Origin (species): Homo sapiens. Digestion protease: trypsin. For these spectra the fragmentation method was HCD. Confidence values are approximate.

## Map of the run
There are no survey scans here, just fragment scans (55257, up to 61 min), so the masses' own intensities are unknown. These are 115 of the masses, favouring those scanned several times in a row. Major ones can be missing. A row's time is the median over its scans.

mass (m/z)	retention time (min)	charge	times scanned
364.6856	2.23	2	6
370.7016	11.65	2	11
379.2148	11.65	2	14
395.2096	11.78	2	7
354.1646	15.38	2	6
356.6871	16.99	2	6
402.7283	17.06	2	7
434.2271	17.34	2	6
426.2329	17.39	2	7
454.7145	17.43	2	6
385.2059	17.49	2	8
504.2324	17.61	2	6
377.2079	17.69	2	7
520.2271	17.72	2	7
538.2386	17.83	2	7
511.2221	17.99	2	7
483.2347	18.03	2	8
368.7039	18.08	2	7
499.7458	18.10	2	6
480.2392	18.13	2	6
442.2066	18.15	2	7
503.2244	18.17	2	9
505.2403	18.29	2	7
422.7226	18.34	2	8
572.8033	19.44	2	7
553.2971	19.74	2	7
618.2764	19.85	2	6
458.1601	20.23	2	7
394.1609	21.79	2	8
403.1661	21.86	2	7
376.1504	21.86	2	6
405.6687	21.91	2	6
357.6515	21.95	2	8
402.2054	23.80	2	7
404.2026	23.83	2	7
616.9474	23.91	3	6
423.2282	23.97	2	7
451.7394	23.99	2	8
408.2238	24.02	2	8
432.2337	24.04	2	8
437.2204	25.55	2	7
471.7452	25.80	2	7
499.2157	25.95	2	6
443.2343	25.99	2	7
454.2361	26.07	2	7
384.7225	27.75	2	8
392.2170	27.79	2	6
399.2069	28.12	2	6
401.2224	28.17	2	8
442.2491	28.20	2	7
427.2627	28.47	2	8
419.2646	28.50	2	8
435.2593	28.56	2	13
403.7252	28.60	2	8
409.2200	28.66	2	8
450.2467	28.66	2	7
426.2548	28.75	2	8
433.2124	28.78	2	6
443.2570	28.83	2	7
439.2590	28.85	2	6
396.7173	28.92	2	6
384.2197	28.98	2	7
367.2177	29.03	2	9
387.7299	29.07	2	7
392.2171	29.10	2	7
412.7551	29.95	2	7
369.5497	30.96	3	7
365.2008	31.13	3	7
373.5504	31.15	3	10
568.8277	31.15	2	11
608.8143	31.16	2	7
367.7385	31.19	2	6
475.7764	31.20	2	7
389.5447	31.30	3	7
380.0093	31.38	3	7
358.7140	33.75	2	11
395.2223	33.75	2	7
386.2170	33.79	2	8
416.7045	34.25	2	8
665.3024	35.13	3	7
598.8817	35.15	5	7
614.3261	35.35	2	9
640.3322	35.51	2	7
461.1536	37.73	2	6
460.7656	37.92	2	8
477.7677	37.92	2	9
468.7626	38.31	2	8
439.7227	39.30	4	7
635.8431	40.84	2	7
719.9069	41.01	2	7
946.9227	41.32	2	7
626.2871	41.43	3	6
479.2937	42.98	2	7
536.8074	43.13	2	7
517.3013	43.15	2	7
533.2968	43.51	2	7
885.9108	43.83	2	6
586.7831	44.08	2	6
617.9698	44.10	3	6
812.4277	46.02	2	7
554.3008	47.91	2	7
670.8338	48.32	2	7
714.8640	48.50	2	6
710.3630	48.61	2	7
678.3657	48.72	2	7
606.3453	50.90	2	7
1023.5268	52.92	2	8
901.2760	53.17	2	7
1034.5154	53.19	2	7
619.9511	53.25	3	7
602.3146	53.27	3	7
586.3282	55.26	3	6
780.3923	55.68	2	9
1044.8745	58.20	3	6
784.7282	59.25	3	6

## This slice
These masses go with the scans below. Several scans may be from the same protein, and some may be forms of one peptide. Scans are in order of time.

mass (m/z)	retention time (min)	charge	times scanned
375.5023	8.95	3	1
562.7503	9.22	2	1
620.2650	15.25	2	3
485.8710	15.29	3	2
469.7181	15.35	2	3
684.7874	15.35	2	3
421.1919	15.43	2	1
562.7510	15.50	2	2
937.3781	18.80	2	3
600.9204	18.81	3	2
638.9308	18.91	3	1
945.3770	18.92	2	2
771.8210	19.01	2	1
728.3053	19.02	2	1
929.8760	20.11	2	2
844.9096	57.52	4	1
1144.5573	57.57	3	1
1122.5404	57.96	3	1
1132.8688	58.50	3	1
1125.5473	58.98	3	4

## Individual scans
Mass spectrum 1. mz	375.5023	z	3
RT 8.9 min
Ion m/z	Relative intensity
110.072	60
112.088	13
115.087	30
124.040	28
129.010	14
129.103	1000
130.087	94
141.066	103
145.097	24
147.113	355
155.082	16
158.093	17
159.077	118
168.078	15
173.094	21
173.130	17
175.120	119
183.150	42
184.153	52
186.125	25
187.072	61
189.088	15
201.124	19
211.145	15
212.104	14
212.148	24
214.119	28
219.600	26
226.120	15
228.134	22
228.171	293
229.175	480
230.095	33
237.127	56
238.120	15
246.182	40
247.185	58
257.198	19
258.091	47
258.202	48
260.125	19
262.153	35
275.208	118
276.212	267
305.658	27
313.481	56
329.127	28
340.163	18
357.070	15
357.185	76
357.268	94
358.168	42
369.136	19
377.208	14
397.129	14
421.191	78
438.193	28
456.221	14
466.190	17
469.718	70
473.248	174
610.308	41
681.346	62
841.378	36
Fragment ions:
175.120 y1
262.153 y2
473.248 y4
237.127 y4 2+
610.308 y5
305.658 y5 2+
681.346 y6
841.378 y7
421.191 y7 2+
469.718 y8 2+
313.481 y8 3+
187.072 b2
158.093 y1-NH3
456.221 y4-NH3
159.077 a2
110.072 imm. H
112.088 imm. R-NH3
Leading candidate: GEPC(+57.02)AHPNSR
Probability: 99%
Alternatives: nothing close

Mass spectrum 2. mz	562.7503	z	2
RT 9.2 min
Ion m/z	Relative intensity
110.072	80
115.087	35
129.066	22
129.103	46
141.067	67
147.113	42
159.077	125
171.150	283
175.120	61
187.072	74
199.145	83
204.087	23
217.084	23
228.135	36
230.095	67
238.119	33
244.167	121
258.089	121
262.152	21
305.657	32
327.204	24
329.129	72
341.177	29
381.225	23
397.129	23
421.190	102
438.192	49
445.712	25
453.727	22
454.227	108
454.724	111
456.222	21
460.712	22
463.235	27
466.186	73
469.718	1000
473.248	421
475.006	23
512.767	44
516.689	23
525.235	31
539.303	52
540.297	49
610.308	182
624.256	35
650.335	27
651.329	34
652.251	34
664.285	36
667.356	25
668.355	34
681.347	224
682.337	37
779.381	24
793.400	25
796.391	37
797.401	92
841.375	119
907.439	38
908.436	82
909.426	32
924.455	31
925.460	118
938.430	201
The same neutral mass as scan 1, at another charge and at about the same time. A modification may sit on another residue here, which would move the fragments between the two sites. The peaks in common include that scan's y2, y4, y5, y5 2+, y6, y7, y7 2+ and y8 2+.
Fragment ions:
175.120 y1
262.152 y2
473.248 y4
610.308 y5
305.657 y5 2+
681.347 y6
341.177 y6 2+
841.375 y7
421.190 y7 2+
938.430 y8
469.718 y8 2+
187.072 b1
652.251 b5
456.222 y4-NH3
460.712 y8-H2O 2+
159.077 a1
624.256 a5
329.129 internal PC(+57.02)A
466.186 internal PC(+57.02)AH
110.072 imm. H
Leading candidate: (+57.02)-EPC(+57.02)AHPNSR
Probability: 75%
Alternatives: E(+57.02)PC(+57.02)AHPNSR, 15%
The peaks do not settle the modification site.

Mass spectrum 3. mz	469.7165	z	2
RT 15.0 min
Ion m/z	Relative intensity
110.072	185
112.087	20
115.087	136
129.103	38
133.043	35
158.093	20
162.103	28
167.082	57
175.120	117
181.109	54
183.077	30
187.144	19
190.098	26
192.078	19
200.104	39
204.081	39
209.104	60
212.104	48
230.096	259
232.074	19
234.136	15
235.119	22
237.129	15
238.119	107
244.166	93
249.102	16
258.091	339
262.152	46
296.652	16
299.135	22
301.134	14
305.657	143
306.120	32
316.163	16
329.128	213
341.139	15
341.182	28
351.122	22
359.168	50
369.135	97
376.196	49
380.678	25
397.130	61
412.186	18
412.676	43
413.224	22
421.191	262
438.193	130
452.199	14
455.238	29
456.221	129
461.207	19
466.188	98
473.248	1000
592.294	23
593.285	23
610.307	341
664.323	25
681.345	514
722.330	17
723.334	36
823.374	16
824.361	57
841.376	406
Compared with scan 1, the neutral mass is about 186.07 Da lighter. Shared peaks include scan 1's y2, y4, y4 2+, y5, y5 2+, y6, y7 and y7 2+.
Fragment ions:
175.120 y1
262.152 y2
376.196 y3
473.248 y4
237.129 y4 2+
610.307 y5
305.657 y5 2+
681.345 y6
841.376 y7
421.191 y7 2+
258.091 b2
329.128 b3
466.188 b4
158.093 y1-NH3
359.168 y3-NH3
455.238 y4-H2O
456.221 y4-NH3
592.294 y5-H2O
593.285 y5-NH3
296.652 y5-H2O 2+
664.323 y6-NH3
412.186 y7-H2O 2+
412.676 y7-NH3 2+
230.096 a2
301.134 a3
438.193 a4
461.207 precursor-NH3 2+
181.109 internal AH-CO
204.081 internal C(+57.02)A-CO
209.104 internal AH
212.104 internal PN
232.074 internal C(+57.02)A
235.119 internal HP
299.135 internal PNS
369.135 internal C(+57.02)AH
110.072 imm. H
112.087 imm. R-NH3
133.043 imm. C(cam)
Leading candidate: PC(+57.02)AHPNSR
Probability: 99%
Alternatives: nothing close

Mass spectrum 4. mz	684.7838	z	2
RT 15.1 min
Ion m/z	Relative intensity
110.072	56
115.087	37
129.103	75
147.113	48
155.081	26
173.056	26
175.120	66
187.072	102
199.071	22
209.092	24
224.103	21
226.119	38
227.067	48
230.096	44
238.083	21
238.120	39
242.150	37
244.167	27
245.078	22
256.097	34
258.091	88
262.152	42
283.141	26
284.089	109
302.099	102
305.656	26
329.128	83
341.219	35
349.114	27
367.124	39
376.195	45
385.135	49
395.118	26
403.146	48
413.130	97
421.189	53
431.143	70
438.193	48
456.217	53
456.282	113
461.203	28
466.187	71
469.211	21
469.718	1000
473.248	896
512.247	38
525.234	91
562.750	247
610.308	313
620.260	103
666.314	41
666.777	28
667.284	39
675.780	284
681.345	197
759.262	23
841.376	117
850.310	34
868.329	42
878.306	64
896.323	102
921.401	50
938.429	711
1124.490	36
Compared with scan 1, the neutral mass is about 244.07 Da heavier. The peaks in common include scan 1's y1, y2, y4, y5, y6, y7, y7 2+ and y8 2+. Shifted by that mass: scan 1's b2 to 431.143 (b4 here).
Fragment ions:
175.120 y1
262.152 y2
376.195 y3
473.248 y4
610.308 y5
681.345 y6
841.376 y7
421.189 y7 2+
938.429 y8
469.718 y8 2+
1124.490 y10
562.750 y10 2+
620.260 y11 2+
245.078 b2
302.099 b3
431.143 b4
759.262 b7
896.323 b8
456.217 y4-NH3
921.401 y8-NH3
461.203 y8-NH3 2+
525.234 y9-H2O 2+
227.067 b2-H2O
284.089 b3-H2O
413.130 b4-H2O
878.306 b8-H2O
403.146 a4
868.329 a8
675.780 precursor-H2O 2+
173.056 internal DG
187.072 internal GE
230.096 internal PC(+57.02)-CO
258.091 internal PC(+57.02)
329.128 internal PC(+57.02)A
466.187 internal PC(+57.02)AH
110.072 imm. H
Leading candidate: EDGEPC(+57.02)AHPNSR
Probability: 99%
Alternatives: nothing close

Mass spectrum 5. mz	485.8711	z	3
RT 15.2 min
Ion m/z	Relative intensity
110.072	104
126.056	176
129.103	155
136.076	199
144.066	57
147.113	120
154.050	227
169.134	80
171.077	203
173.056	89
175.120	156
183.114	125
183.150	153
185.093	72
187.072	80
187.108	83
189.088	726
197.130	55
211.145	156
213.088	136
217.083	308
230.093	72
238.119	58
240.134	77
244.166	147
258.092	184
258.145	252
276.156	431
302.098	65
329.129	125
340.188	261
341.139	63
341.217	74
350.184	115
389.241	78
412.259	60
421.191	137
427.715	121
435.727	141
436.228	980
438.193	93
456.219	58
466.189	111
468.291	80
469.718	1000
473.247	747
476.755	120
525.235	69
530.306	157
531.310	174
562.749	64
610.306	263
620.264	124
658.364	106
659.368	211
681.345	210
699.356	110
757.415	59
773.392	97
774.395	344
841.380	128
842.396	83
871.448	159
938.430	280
Compared with scan 4, this peptide measures about 87.04 Da heavier. Shared peaks include that scan's y5, y6, y7, y7 2+, y8, y8 2+, y10 2+ and y11 2+.
Fragment ions:
175.120 y1
473.247 y4
610.306 y5
681.345 y6
841.380 y7
421.191 y7 2+
938.430 y8
469.718 y8 2+
562.749 y10 2+
620.264 y11 2+
217.083 b2
456.219 y4-NH3
525.235 y9-H2O 2+
189.088 a2
302.098 internal EDG
329.129 internal PC(+57.02)A
466.189 internal PC(+57.02)AH
110.072 imm. H
Leading candidate: SEDGEPC(+57.02)AHPNSR
Probability: 99%
Alternatives: nothing close

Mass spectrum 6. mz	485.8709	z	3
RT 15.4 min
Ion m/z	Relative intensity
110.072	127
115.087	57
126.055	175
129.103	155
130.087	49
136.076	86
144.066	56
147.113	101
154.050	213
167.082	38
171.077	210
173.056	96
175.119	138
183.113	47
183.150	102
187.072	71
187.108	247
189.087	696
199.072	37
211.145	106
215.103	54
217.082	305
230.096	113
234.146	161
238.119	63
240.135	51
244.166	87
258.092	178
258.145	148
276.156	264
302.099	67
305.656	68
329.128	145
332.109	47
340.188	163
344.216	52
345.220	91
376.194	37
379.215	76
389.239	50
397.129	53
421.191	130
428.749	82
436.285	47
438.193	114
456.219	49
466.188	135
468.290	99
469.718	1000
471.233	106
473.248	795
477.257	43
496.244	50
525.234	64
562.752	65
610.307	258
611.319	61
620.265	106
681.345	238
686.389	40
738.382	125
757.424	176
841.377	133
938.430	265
Same precursor as scan 5 and at about the same time. The peaks in common include that scan's y5, y6, y7, y7 2+, y8, y8 2+, y10 2+ and y11 2+.
Fragment ions:
175.119 y1
376.194 y3
473.248 y4
610.307 y5
305.656 y5 2+
681.345 y6
841.377 y7
421.191 y7 2+
938.430 y8
469.718 y8 2+
562.752 y10 2+
620.265 y11 2+
217.082 b2
332.109 b3
456.219 y4-NH3
525.234 y9-H2O 2+
199.072 b2-H2O
189.087 a2
173.056 internal DG
187.072 internal GE
230.096 internal PC(+57.02)-CO
258.092 internal PC(+57.02)
302.099 internal EDG
329.128 internal PC(+57.02)A
466.188 internal PC(+57.02)AH
110.072 imm. H
Leading candidate: SEDGEPC(+57.02)AHPNSR
Probability: 99%
Alternatives: nothing close

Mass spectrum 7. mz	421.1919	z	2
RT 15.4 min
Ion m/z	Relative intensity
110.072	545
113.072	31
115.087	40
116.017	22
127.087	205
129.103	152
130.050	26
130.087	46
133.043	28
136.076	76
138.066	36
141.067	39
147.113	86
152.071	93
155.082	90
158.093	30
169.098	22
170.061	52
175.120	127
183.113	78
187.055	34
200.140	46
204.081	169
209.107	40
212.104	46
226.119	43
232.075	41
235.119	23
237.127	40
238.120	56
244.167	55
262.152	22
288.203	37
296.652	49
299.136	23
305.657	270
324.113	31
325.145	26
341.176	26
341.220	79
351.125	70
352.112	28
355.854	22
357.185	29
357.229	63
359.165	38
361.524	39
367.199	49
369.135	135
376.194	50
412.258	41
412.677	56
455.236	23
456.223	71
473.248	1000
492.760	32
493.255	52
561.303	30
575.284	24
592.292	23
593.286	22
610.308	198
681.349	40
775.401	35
Against scan 3, the neutral mass is about 97.05 Da lighter. The peaks in common include scan 3's y1, y2, y3, y4, y4 2+, y5, y5 2+ and y6. Shifted by that mass: scan 3's b3 to 232.075 (b2 here), b4 to 369.135 (b3 here).
Fragment ions:
175.120 y1
262.152 y2
376.194 y3
473.248 y4
237.127 y4 2+
610.308 y5
305.657 y5 2+
681.349 y6
341.176 y6 2+
232.075 b2
369.135 b3
158.093 y1-NH3
359.165 y3-NH3
455.236 y4-H2O
456.223 y4-NH3
592.292 y5-H2O
593.286 y5-NH3
296.652 y5-H2O 2+
351.125 b3-H2O
133.043 a1
204.081 a2
412.677 precursor-NH3 2+
212.104 internal PN
235.119 internal HP
299.136 internal PNS
110.072 imm. H
Leading candidate: C(+57.02)AHPNSR
Probability: 99%
Alternatives: nothing close

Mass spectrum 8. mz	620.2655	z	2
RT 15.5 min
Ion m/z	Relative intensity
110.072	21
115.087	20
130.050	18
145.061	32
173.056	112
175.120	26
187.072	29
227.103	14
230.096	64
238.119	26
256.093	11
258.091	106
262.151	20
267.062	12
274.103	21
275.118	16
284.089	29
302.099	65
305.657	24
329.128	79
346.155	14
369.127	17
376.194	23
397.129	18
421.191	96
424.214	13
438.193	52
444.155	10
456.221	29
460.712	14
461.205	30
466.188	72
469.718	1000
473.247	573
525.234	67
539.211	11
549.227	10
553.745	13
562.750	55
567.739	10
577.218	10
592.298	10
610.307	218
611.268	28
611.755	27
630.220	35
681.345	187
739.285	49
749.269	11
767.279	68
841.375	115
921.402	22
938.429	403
Compared with scan 1, this peptide measures about 115.03 Da heavier. Shared peaks include scan 1's y2, y4, y5, y5 2+, y6, y7, y7 2+ and y8 2+. Shifted by that mass: that scan's b2 to 302.099 (b3 here).
Fragment ions:
175.120 y1
262.151 y2
376.194 y3
473.247 y4
610.307 y5
305.657 y5 2+
681.345 y6
841.375 y7
421.191 y7 2+
938.429 y8
469.718 y8 2+
562.750 y10 2+
173.056 b2
302.099 b3
630.220 b6
767.279 b7
456.221 y4-NH3
592.298 y5-H2O
921.402 y8-NH3
460.712 y8-H2O 2+
461.205 y8-NH3 2+
525.234 y9-H2O 2+
553.745 y10-H2O 2+
284.089 b3-H2O
749.269 b7-H2O
145.061 a2
274.103 a3
739.285 a7
611.755 precursor-NH3 2+
187.072 internal GE
227.103 internal EP
230.096 internal PC(+57.02)-CO
258.091 internal PC(+57.02)
329.128 internal PC(+57.02)A
444.155 internal GEPC(+57.02)
466.188 internal PC(+57.02)AH
110.072 imm. H
Leading candidate: DGEPC(+57.02)AHPNSR
Probability: 99%
Alternatives: nothing close

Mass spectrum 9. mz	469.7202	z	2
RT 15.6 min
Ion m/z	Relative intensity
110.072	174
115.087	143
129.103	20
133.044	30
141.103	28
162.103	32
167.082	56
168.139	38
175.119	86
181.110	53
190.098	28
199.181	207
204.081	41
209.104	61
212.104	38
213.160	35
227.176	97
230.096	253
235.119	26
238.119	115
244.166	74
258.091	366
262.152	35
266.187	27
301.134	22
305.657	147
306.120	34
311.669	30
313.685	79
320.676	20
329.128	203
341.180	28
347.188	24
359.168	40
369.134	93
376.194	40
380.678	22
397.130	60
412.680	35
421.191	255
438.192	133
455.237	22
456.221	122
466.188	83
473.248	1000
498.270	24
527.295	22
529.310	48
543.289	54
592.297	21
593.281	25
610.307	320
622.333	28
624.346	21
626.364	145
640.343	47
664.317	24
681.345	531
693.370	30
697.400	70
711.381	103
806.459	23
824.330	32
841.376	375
The same precursor as scan 3. Shared peaks include scan 3's y2, y3, y4, y5, y5 2+, y6, y7 and y7 2+.
Fragment ions:
175.119 y1
262.152 y2
376.194 y3
473.248 y4
610.307 y5
305.657 y5 2+
681.345 y6
341.180 y6 2+
841.376 y7
421.191 y7 2+
258.091 b2
329.128 b3
466.188 b4
359.168 y3-NH3
455.237 y4-H2O
456.221 y4-NH3
592.297 y5-H2O
593.281 y5-NH3
664.317 y6-NH3
412.680 y7-NH3 2+
230.096 a2
301.134 a3
438.192 a4
181.110 internal AH-CO
209.104 internal AH
212.104 internal PN
235.119 internal HP
369.134 internal C(+57.02)AH
110.072 imm. H
133.044 imm. C(cam)
Leading candidate: PC(+57.02)AHPNSR
Probability: 99%
Alternatives: nothing close

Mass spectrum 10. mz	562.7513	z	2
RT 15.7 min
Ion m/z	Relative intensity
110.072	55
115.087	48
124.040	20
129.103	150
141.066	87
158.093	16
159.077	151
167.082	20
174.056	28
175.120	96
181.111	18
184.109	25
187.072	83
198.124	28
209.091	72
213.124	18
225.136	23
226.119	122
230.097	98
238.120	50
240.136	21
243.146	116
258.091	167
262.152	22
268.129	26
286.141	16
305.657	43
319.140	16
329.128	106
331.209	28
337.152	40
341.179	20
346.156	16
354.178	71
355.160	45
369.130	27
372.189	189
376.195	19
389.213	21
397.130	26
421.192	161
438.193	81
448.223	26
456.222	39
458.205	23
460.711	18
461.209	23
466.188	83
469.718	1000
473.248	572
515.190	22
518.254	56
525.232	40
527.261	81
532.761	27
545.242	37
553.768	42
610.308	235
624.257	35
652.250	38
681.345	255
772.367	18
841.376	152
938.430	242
Same neutral mass as scan 1, in a different charge state, but 7 min later. A modification may sit on another residue here, which would move the fragments between the two sites. The peaks in common include that scan's y2, y4, y5, y5 2+, y6, y7, y7 2+ and y8 2+.
Fragment ions:
175.120 y1
262.152 y2
376.195 y3
473.248 y4
610.308 y5
305.657 y5 2+
681.345 y6
341.179 y6 2+
841.376 y7
421.192 y7 2+
938.430 y8
469.718 y8 2+
187.072 b1
515.190 b4
652.250 b5
158.093 y1-NH3
456.222 y4-NH3
460.711 y8-H2O 2+
461.209 y8-NH3 2+
159.077 a1
624.257 a5
230.097 internal PC(+57.02)-CO
258.091 internal PC(+57.02)
329.128 internal PC(+57.02)A
466.188 internal PC(+57.02)AH
110.072 imm. H
Leading candidate: (+57.02)-EPC(+57.02)AHPNSR
Probability: 80%
Alternatives: E(+57.02)PC(+57.02)AHPNSR, 10%
The peaks do not settle the modification site.

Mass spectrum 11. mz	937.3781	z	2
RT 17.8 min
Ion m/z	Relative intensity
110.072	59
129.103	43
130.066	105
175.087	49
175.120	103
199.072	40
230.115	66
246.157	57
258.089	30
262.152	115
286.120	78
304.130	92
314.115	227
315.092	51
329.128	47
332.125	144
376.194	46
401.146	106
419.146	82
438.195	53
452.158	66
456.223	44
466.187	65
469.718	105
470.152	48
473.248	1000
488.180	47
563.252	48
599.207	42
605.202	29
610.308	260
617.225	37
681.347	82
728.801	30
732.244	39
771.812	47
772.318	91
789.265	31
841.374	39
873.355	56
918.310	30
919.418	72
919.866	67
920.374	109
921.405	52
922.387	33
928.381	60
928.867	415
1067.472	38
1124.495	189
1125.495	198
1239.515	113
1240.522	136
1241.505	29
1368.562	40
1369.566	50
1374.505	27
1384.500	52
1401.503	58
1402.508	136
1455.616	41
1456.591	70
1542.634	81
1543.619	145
Against scan 5, the neutral mass is about 418.15 Da heavier. Recurring here: that scan's y1, y4, y5, y6, y7 and y8 2+. Shifted by that mass, divided by the ion's charge: that scan's y10 2+ to 771.812 (y14 2+ here).
Fragment ions:
175.120 y1
262.152 y2
376.194 y3
473.248 y4
610.308 y5
681.347 y6
841.374 y7
469.718 y8 2+
1067.472 y9
1124.495 y10
1239.515 y11
1368.562 y12
1542.634 y14
771.812 y14 2+
332.125 b2
1401.503 b12
456.223 y4-NH3
921.405 y8-NH3
314.115 b2-H2O
401.146 b3-H2O
488.180 b4-H2O
617.225 b5-H2O
732.244 b6-H2O
789.265 b7-H2O
918.310 b8-H2O
304.130 a2
928.381 precursor-H2O 2+
928.867 precursor-NH3 2+
258.089 internal PC(+57.02)
329.128 internal PC(+57.02)A
466.187 internal PC(+57.02)AH
110.072 imm. H
1125.495 y10 isotope
1240.522 y11 isotope
1369.566 y12 isotope
Leading candidate: EW(+15.99)SSEDGEPC(+57.02)AHPNSR
Probability: 75%
Alternatives: nothing close

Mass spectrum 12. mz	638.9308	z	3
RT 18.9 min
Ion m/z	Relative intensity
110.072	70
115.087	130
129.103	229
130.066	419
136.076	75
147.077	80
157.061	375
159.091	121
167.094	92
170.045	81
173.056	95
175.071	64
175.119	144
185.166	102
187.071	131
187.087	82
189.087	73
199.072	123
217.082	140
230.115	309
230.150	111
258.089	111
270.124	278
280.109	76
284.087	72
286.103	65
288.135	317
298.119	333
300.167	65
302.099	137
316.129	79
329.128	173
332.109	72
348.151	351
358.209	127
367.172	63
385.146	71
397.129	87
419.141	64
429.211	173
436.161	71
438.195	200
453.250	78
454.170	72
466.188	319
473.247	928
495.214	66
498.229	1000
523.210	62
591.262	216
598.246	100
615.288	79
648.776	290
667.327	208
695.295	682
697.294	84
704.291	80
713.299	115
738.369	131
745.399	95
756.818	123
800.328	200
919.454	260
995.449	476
Fragment ions:
175.119 y1
473.247 y4
667.327 y5
738.369 y6
995.449 y8
498.229 y8 2+
591.262 y10 2+
648.776 y11 2+
713.299 y12 2+
756.818 y13 2+
800.328 y14 2+
316.129 b2
704.291 y12-H2O 2+
298.119 b2-H2O
288.135 a2
147.077 internal SS-CO
157.061 internal SS-H2O
173.056 internal DG
175.071 internal SS
187.071 internal GE
189.087 internal SE-CO
199.072 internal SE-H2O
217.082 internal SE
284.087 internal EDG-H2O
302.099 internal EDG
329.128 internal PC(+57.02)A
332.109 internal SED
419.141 internal SSED
523.210 internal PC(+57.02)AH(+57.02)
110.072 imm. H
159.091 imm. W
Leading candidate: EWSSEDGEPC(+57.02)AH(+57.02)PNSR
Probability: 90%
Alternatives: nothing close

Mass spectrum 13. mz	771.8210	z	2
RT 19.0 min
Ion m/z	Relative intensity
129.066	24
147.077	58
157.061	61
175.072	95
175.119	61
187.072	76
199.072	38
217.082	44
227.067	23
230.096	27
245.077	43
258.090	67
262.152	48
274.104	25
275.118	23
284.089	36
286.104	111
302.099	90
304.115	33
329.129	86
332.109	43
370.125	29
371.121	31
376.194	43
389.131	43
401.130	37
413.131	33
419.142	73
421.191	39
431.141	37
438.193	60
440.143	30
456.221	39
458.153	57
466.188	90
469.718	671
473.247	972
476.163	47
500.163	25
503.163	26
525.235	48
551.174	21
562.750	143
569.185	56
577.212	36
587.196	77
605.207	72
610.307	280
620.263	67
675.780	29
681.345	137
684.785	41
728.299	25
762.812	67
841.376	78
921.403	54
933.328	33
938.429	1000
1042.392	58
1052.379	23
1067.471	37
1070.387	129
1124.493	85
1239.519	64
Against scan 5, the neutral mass is about 87.04 Da heavier. Recurring here: that scan's y5, y6, y7, y7 2+, y8, y8 2+, y10 2+ and y11 2+. Moved by the same mass: that scan's b2 to 304.115 (b3 here).
Fragment ions:
175.119 y1
262.152 y2
376.194 y3
473.247 y4
610.307 y5
681.345 y6
841.376 y7
421.191 y7 2+
938.429 y8
469.718 y8 2+
1067.471 y9
1124.493 y10
562.750 y10 2+
1239.519 y11
620.263 y11 2+
684.785 y12 2+
728.299 y13 2+
175.072 b2
304.115 b3
419.142 b4
476.163 b5
605.207 b6
933.328 b9
1070.387 b10
456.221 y4-NH3
921.403 y8-NH3
525.235 y9-H2O 2+
675.780 y12-H2O 2+
157.061 b2-H2O
286.104 b3-H2O
401.130 b4-H2O
458.153 b5-H2O
587.196 b6-H2O
1052.379 b10-H2O
147.077 a2
577.212 a6
1042.392 a10
762.812 precursor-H2O 2+
187.072 internal GE
199.072 internal SE-H2O
217.082 internal SE
227.067 internal ED-H2O
230.096 internal PC(+57.02)-CO
245.077 internal ED
258.090 internal PC(+57.02)
284.089 internal EDG-H2O
302.099 internal EDG
329.129 internal PC(+57.02)A
332.109 internal SED
389.131 internal SEDG
431.141 internal EDGE
466.188 internal PC(+57.02)AH
Leading candidate: SSEDGEPC(+57.02)AHPNSR
Probability: 99%
Alternatives: nothing close

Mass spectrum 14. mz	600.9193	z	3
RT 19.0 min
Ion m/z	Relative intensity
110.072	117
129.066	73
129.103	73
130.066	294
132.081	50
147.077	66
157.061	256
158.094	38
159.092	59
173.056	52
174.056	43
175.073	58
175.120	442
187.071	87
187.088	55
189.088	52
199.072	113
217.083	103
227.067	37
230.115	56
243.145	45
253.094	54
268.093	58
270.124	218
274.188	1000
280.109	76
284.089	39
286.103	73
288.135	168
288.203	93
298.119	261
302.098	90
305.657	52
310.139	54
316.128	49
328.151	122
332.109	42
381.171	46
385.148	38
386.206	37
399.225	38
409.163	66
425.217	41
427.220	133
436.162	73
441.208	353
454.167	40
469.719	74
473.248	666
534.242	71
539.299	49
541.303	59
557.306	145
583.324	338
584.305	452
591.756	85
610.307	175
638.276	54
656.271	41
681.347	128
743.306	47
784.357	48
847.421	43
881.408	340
Against scan 12, the neutral mass is about 114.03 Da lighter. The peaks in common include that scan's b2, y1 and y4. Shifted by that mass, divided by the ion's charge: scan 12's y8 to 881.408, y8 2+ to 441.208, y10 2+ to 534.242, y11 2+ to 591.756, y12 2+ to 656.271.
Fragment ions:
175.120 y1
473.248 y4
610.307 y5
305.657 y5 2+
681.347 y6
784.357 y7
881.408 y8
441.208 y8 2+
534.242 y10 2+
591.756 y11 2+
656.271 y12 2+
743.306 y14 2+
316.128 b2
158.094 y1-NH3
298.119 b2-H2O
385.148 b3-H2O
288.135 a2
284.089 internal EDG-H2O
302.098 internal EDG
332.109 internal SED
409.163 internal PCAH
110.072 imm. H
159.092 imm. W
Leading candidate: EWSSEDGEPCAHPNSR
Probability: 90%
Alternatives: nothing close

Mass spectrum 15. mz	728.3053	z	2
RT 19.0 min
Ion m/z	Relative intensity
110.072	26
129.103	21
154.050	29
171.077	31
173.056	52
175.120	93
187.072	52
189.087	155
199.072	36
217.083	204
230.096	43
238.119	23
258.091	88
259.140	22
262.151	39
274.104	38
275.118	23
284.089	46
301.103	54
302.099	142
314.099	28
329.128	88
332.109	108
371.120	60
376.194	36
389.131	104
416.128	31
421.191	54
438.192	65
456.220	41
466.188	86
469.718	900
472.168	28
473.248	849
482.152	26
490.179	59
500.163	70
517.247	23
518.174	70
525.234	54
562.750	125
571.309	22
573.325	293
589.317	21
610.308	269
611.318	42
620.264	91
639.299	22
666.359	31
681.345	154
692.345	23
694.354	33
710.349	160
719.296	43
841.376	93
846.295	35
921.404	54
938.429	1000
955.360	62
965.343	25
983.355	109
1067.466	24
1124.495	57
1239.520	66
Same neutral mass as scan 5, at another charge, but 4 min later. Recurring here: scan 5's y5, y6, y7, y7 2+, y8, y8 2+, y10 2+ and y11 2+.
Fragment ions:
175.120 y1
262.151 y2
376.194 y3
473.248 y4
610.308 y5
681.345 y6
841.376 y7
421.191 y7 2+
938.429 y8
469.718 y8 2+
1067.466 y9
1124.495 y10
562.750 y10 2+
1239.520 y11
620.264 y11 2+
217.083 b2
332.109 b3
389.131 b4
518.174 b5
846.295 b8
983.355 b9
456.220 y4-NH3
921.404 y8-NH3
525.234 y9-H2O 2+
199.072 b2-H2O
314.099 b3-H2O
371.120 b4-H2O
500.163 b5-H2O
965.343 b9-H2O
189.087 a2
490.179 a5
955.360 a9
719.296 precursor-H2O 2+
173.056 internal DG
187.072 internal GE
230.096 internal PC(+57.02)-CO
258.091 internal PC(+57.02)
284.089 internal EDG-H2O
302.099 internal EDG
329.128 internal PC(+57.02)A
466.188 internal PC(+57.02)AH
110.072 imm. H
Leading candidate: SEDGEPC(+57.02)AHPNSR
Probability: 99%
Alternatives: nothing close

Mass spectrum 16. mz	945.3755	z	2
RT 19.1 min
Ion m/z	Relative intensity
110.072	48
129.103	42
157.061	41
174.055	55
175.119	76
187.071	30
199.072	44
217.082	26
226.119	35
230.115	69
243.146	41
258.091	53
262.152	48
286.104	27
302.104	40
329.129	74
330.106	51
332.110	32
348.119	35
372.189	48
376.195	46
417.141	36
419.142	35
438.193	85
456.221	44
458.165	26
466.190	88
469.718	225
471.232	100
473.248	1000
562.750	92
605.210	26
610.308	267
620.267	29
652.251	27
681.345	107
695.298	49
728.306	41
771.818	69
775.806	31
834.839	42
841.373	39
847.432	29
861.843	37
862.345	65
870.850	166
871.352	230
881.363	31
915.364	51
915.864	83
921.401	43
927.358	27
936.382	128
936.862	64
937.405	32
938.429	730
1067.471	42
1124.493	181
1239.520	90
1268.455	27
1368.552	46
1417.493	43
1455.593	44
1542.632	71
Against scan 14, this peptide measures about 89.00 Da heavier. Recurring here: that scan's y1, y4, y5 and y6.
Fragment ions:
175.119 y1
262.152 y2
376.195 y3
473.248 y4
610.308 y5
681.345 y6
841.373 y7
938.429 y8
469.718 y8 2+
1067.471 y9
1124.493 y10
562.750 y10 2+
1239.520 y11
620.267 y11 2+
1368.552 y12
1455.593 y13
728.306 y13 2+
1542.632 y14
771.818 y14 2+
348.119 b2
1417.493 b12
456.221 y4-NH3
921.401 y8-NH3
330.106 b2-H2O
417.141 b3-H2O
936.862 precursor-NH3 2+
187.071 internal GE
199.072 internal SE-H2O
217.082 internal SE
258.091 internal PC(+57.02)
329.129 internal PC(+57.02)A
332.110 internal SED
419.142 internal SSED
466.190 internal PC(+57.02)AH
110.072 imm. H
Leading candidate: EW(+31.99)SSEDGEPC(+57.02)AHPNSR
Probability: 90%
Alternatives: nothing close

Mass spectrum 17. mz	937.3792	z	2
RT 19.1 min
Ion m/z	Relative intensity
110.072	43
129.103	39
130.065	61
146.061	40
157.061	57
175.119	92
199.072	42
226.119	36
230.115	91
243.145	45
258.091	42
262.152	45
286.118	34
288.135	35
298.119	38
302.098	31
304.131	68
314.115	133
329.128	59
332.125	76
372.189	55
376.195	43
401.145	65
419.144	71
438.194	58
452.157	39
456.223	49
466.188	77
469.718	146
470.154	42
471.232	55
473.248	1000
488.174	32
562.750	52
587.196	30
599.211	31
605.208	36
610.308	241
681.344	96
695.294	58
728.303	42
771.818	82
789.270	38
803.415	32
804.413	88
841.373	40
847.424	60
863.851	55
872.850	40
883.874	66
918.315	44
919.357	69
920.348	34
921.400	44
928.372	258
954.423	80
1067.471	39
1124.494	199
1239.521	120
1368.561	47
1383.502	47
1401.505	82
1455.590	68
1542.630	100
Compared with scan 14, this peptide measures about 73.01 Da heavier. Recurring here: that scan's y1, y4, y5 and y6.
Fragment ions:
175.119 y1
262.152 y2
376.195 y3
473.248 y4
610.308 y5
681.344 y6
841.373 y7
469.718 y8 2+
1067.471 y9
1124.494 y10
562.750 y10 2+
1239.521 y11
1368.561 y12
1455.590 y13
728.303 y13 2+
1542.630 y14
771.818 y14 2+
872.850 y15 2+
332.125 b2
1401.505 b12
456.223 y4-NH3
921.400 y8-NH3
863.851 y15-H2O 2+
314.115 b2-H2O
401.145 b3-H2O
488.174 b4-H2O
789.270 b7-H2O
918.315 b8-H2O
1383.502 b12-H2O
304.131 a2
928.372 precursor-H2O 2+
258.091 internal PC(+57.02)
302.098 internal EDG
329.128 internal PC(+57.02)A
419.144 internal SSED
466.188 internal PC(+57.02)AH
110.072 imm. H
Leading candidate: EW(+15.99)SSEDGEPC(+57.02)AHPNSR
Probability: 90%
Alternatives: nothing close

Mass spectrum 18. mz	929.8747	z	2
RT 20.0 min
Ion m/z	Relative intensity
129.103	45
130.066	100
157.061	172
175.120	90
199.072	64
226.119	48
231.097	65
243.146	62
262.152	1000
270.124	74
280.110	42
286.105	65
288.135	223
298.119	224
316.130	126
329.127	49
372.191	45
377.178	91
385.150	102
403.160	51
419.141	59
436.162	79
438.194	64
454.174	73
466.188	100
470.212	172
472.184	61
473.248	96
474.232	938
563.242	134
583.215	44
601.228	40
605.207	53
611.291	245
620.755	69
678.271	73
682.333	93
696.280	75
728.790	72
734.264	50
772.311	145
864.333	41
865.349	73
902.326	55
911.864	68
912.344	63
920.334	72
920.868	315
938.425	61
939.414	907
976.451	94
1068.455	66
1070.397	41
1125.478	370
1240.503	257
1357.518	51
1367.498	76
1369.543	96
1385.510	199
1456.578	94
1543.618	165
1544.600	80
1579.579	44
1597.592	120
Relative to scan 12, this peptide measures about 56.04 Da lighter. The peaks in common include that scan's b2 and y1. Shifted by that mass, divided by the ion's charge: that scan's y5 to 611.291, y6 to 682.333, y8 to 939.414, y8 2+ to 470.212, y10 2+ to 563.242.
Fragment ions:
175.120 y1
262.152 y2
377.178 y3
474.232 y4
611.291 y5
682.333 y6
939.414 y8
470.212 y8 2+
1068.455 y9
1125.478 y10
563.242 y10 2+
1240.503 y11
620.755 y11 2+
1369.543 y12
1456.578 y13
728.790 y13 2+
1543.618 y14
772.311 y14 2+
865.349 y15 2+
316.130 b2
403.160 b3
734.264 b6
920.334 b8
1385.510 b12
1597.592 b14
298.119 b2-H2O
385.150 b3-H2O
472.184 b4-H2O
601.228 b5-H2O
902.326 b8-H2O
1367.498 b12-H2O
1579.579 b14-H2O
288.135 a2
1357.518 a12
920.868 precursor-H2O 2+
329.127 internal PC(+57.02)A
419.141 internal SSED
466.188 internal PC(+57.02)AH
678.271 internal PC(+57.02)AHPN(+0.98)
Leading candidate: EWSSEDGEPC(+57.02)AHPN(+0.98)SR
Probability: 99%
Alternatives: nothing close

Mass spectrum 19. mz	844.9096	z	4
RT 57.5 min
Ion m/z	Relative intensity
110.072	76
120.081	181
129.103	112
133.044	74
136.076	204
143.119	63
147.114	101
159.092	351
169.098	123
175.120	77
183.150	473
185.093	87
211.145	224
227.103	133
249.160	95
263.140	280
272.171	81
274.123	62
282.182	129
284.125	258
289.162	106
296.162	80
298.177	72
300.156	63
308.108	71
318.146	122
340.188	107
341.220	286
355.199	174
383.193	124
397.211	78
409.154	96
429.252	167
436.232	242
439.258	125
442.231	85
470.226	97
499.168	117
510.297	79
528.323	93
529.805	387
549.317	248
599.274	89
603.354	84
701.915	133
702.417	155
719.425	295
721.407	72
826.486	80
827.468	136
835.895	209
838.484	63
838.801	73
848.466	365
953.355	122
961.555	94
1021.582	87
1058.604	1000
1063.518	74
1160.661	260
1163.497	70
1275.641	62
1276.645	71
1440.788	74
Fragment ions:
175.120 y1
289.162 y3
436.232 y4
549.317 y5
719.425 y7
848.466 y8
961.555 y9
1058.604 y10
529.805 y10 2+
1440.788 y14
308.108 b2
409.154 b3
953.355 b8
1163.497 b10
284.125 internal PEG
300.156 internal IDA
340.188 internal PIE
383.193 internal PEGV
397.211 internal PIEG
439.258 internal PIID
510.297 internal PIIDA
120.081 imm. F
133.044 imm. C(cam)
159.092 imm. W
Leading candidate: FC(+57.02)TPASQ(+0.98)C(+57.02)PIIDAAWESPEGVPIEGIIFGGR as its M+1 isotope
Probability: 90%
Alternatives: nothing close

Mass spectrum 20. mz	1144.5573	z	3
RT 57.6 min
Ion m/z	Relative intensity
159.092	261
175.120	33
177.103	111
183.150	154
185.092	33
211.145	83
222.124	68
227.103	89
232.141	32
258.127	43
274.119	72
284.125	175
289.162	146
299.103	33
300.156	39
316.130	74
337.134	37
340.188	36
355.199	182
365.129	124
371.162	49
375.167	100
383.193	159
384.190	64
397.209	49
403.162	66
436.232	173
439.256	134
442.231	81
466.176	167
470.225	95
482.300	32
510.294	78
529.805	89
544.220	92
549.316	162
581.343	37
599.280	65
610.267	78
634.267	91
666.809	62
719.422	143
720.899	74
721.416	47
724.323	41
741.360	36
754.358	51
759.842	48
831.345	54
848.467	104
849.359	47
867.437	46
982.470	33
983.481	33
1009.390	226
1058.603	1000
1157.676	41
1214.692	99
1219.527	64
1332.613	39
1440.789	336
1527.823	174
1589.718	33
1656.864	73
Fragment ions:
175.120 y1
232.141 y2
289.162 y3
436.232 y4
549.316 y5
719.422 y7
848.467 y8
1058.603 y10
529.805 y10 2+
1157.676 y11
1214.692 y12
1440.789 y14
720.899 y14 2+
1527.823 y15
1656.864 y16
365.129 b2
466.176 b3
634.267 b5
849.359 b7
1009.390 b8
1219.527 b10
1332.613 b11
1589.718 b14
831.345 b7-H2O
177.103 a1
337.134 a2
183.150 internal PI-CO
185.092 internal SP
211.145 internal PI
227.103 internal PE
284.125 internal PEG
300.156 internal IDA
316.130 internal WE
340.188 internal PIE
383.193 internal PEGV
384.190 internal PASQ
397.209 internal PIEG
403.162 internal WES
439.256 internal PIID
510.294 internal PIIDA
544.220 internal PASQC(+57.02)
159.092 imm. W
Leading candidate: (+57.02)-FC(+57.02)TPASQC(+57.02)PIIDAAWESPEGVPIEGIIFGGR
Probability: 80%
Alternatives: nothing close

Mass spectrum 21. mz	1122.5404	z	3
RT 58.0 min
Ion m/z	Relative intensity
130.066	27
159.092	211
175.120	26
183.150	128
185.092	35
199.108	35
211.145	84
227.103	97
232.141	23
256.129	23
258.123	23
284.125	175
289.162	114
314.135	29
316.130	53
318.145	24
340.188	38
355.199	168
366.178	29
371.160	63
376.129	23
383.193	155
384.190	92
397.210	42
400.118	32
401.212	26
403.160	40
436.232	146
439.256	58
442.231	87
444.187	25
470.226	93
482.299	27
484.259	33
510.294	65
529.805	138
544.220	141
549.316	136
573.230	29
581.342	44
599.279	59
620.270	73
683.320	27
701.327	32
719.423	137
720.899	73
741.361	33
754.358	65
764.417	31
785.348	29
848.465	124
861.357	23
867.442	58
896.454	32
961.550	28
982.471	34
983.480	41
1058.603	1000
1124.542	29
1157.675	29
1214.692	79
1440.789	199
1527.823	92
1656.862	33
Fragment ions:
175.120 y1
232.141 y2
289.162 y3
436.232 y4
549.316 y5
719.423 y7
848.465 y8
961.550 y9
1058.603 y10
529.805 y10 2+
1157.675 y11
1214.692 y12
1440.789 y14
720.899 y14 2+
1527.823 y15
764.417 y15 2+
1656.862 y16
400.118 b3
183.150 internal PI-CO
185.092 internal SP
199.108 internal TP
211.145 internal PI
227.103 internal PE
256.129 internal PAS
258.123 internal AW
284.125 internal PEG
314.135 internal ESP
316.130 internal WE
340.188 internal PIE
371.160 internal SPEG
376.129 internal SQC(+57.02)
383.193 internal PEGV
384.190 internal PASQ
397.210 internal PIEG
403.160 internal WES
439.256 internal PIID
444.187 internal DAAW
484.259 internal C(+57.02)PII
510.294 internal PIIDA
544.220 internal PASQC(+57.02)
159.092 imm. W
Leading candidate: FC(+47.98)TPASQC(+57.02)PIIDAAWESPEGVPIEGIIFGGR
Probability: 85%
Alternatives: nothing close

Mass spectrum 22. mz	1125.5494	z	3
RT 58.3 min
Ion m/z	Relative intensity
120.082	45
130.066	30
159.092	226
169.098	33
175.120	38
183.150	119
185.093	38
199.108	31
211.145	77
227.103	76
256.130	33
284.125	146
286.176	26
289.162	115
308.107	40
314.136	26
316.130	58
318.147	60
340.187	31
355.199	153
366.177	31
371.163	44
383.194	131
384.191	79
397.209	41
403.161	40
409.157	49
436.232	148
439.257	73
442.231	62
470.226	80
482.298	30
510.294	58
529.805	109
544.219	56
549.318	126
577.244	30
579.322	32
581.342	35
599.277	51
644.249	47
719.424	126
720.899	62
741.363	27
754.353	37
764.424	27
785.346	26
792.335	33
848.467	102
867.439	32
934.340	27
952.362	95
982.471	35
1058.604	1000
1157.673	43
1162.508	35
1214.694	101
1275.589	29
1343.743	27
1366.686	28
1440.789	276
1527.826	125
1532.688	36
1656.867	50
Against scan 21, this peptide measures about 9.03 Da heavier. Recurring here: that scan's y10 2+, y11, y12, y14, y14 2+, y15, y15 2+ and y16.
Fragment ions:
175.120 y1
289.162 y3
436.232 y4
549.318 y5
719.424 y7
848.467 y8
1058.604 y10
529.805 y10 2+
1157.673 y11
1214.694 y12
1343.743 y13
1440.789 y14
720.899 y14 2+
1527.826 y15
764.424 y15 2+
1656.867 y16
308.107 b2
409.157 b3
577.244 b5
792.335 b7
952.362 b8
1162.508 b10
1275.589 b11
1532.688 b14
169.098 internal PA
183.150 internal PI-CO
185.093 internal SP
199.108 internal TP
211.145 internal PI
227.103 internal PE
256.130 internal PAS
284.125 internal PEG
314.136 internal ESP
316.130 internal WE
340.187 internal PIE
383.194 internal PEGV
384.191 internal PASQ
397.209 internal PIEG
403.161 internal WES
439.257 internal PIID
510.294 internal PIIDA
544.219 internal PASQC(+57.02)
120.082 imm. F
159.092 imm. W
Leading candidate: FC(+57.02)TPASQC(+57.02)PIIDAAWESPEGVPIEGIIFGGR
Probability: 99%
Alternatives: nothing close

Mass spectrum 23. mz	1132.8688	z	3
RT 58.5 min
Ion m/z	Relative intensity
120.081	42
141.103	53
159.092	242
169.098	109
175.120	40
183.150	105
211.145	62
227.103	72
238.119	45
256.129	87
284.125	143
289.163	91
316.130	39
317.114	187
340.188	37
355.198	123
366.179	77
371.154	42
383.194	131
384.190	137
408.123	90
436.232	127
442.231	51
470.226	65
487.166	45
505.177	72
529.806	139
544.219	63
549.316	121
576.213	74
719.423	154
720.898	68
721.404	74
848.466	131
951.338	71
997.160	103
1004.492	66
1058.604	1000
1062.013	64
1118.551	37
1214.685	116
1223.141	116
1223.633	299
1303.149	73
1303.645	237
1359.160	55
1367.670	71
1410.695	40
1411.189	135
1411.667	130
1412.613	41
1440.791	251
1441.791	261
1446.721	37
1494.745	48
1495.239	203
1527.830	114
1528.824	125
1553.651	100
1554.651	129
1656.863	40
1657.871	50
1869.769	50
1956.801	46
Compared with scan 22, the neutral mass is about 21.96 Da heavier. Shared peaks include scan 22's y8, y10, y10 2+, y12, y14, y14 2+, y15 and y16.
Fragment ions:
175.120 y1
289.163 y3
436.232 y4
549.316 y5
719.423 y7
848.466 y8
1058.604 y10
529.806 y10 2+
1214.685 y12
1440.791 y14
720.898 y14 2+
1527.830 y15
1656.863 y16
1223.141 y23 2+
1303.149 y24 2+
1410.695 y26 2+
1494.745 y28 2+
1412.613 b12
141.103 internal PA-CO
169.098 internal PA
183.150 internal PI-CO
211.145 internal PI
227.103 internal PE
238.119 internal PAS-H2O
256.129 internal PAS
284.125 internal PEG
316.130 internal WE
340.188 internal PIE
383.194 internal PEGV
384.190 internal PASQ
544.219 internal PASQC(+57.02)
120.081 imm. F
159.092 imm. W
721.404 y14 2+ isotope
1223.633 y23 2+ isotope
1441.791 y14 isotope
1528.824 y15 isotope
1657.871 y16 isotope
Leading candidate: FC(+57.02)TPASQC(+57.02)PIIDAAWESPEGVPIEGIIFGGR plus a sodium ion in place of a proton (+21.982 Da), site not determined
Probability: 90%
Alternatives: nothing close

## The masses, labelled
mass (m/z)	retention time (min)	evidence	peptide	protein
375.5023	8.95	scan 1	GEPC(+57.02)AHPNSR	PCK1
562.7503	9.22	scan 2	(+57.02)-EPC(+57.02)AHPNSR (site uncertain)	PCK1 (or a close relative)
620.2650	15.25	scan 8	DGEPC(+57.02)AHPNSR	PCK1
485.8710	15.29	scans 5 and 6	SEDGEPC(+57.02)AHPNSR	PCK1
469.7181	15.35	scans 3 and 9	PC(+57.02)AHPNSR	PCK1 (or a close relative)
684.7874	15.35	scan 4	EDGEPC(+57.02)AHPNSR	PCK1
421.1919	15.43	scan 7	C(+57.02)AHPNSR	PCK1 (or a close relative)
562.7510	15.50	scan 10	(+57.02)-EPC(+57.02)AHPNSR (site uncertain)	PCK1 (or a close relative)
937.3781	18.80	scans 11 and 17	EW(+15.99)SSEDGEPC(+57.02)AHPNSR	PCK1
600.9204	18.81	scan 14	EWSSEDGEPCAHPNSR	PCK1
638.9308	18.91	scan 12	EWSSEDGEPC(+57.02)AH(+57.02)PNSR	PCK1
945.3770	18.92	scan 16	EW(+31.99)SSEDGEPC(+57.02)AHPNSR	PCK1
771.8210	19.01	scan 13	SSEDGEPC(+57.02)AHPNSR	PCK1
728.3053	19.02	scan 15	SEDGEPC(+57.02)AHPNSR	PCK1
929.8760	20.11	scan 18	EWSSEDGEPC(+57.02)AHPN(+0.98)SR	PCK1
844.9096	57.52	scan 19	FC(+57.02)TPASQ(+0.98)C(+57.02)PIIDAAWESPEGVPIEGIIFGGR as its M+1 isotope	PCK1
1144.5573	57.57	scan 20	(+57.02)-FC(+57.02)TPASQC(+57.02)PIIDAAWESPEGVPIEGIIFGGR (uncertain)	PCK1, if the peptide is right
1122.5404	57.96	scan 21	FC(+47.98)TPASQC(+57.02)PIIDAAWESPEGVPIEGIIFGGR	PCK1
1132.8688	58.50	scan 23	FC(+57.02)TPASQC(+57.02)PIIDAAWESPEGVPIEGIIFGGR + a sodium ion in place of a proton (+21.982 Da) (site open)	PCK1
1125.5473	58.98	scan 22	FC(+57.02)TPASQC(+57.02)PIIDAAWESPEGVPIEGIIFGGR	PCK1

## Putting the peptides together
- Scans 1, 2, 3, 4, 5, 6, 7, 8, 9, 10, 12, 13, 14, 15, 16, 17, 18, 19, 21, 22 and 23: 10 peptides of Phosphoenolpyruvate carboxykinase, cytosolic [GTP] (PCK1, P35558). These scans cover residues 390-436 of its 622 residues. 3 of the peptides could also come from a close relative. Scans 11 and 20 may belong here too.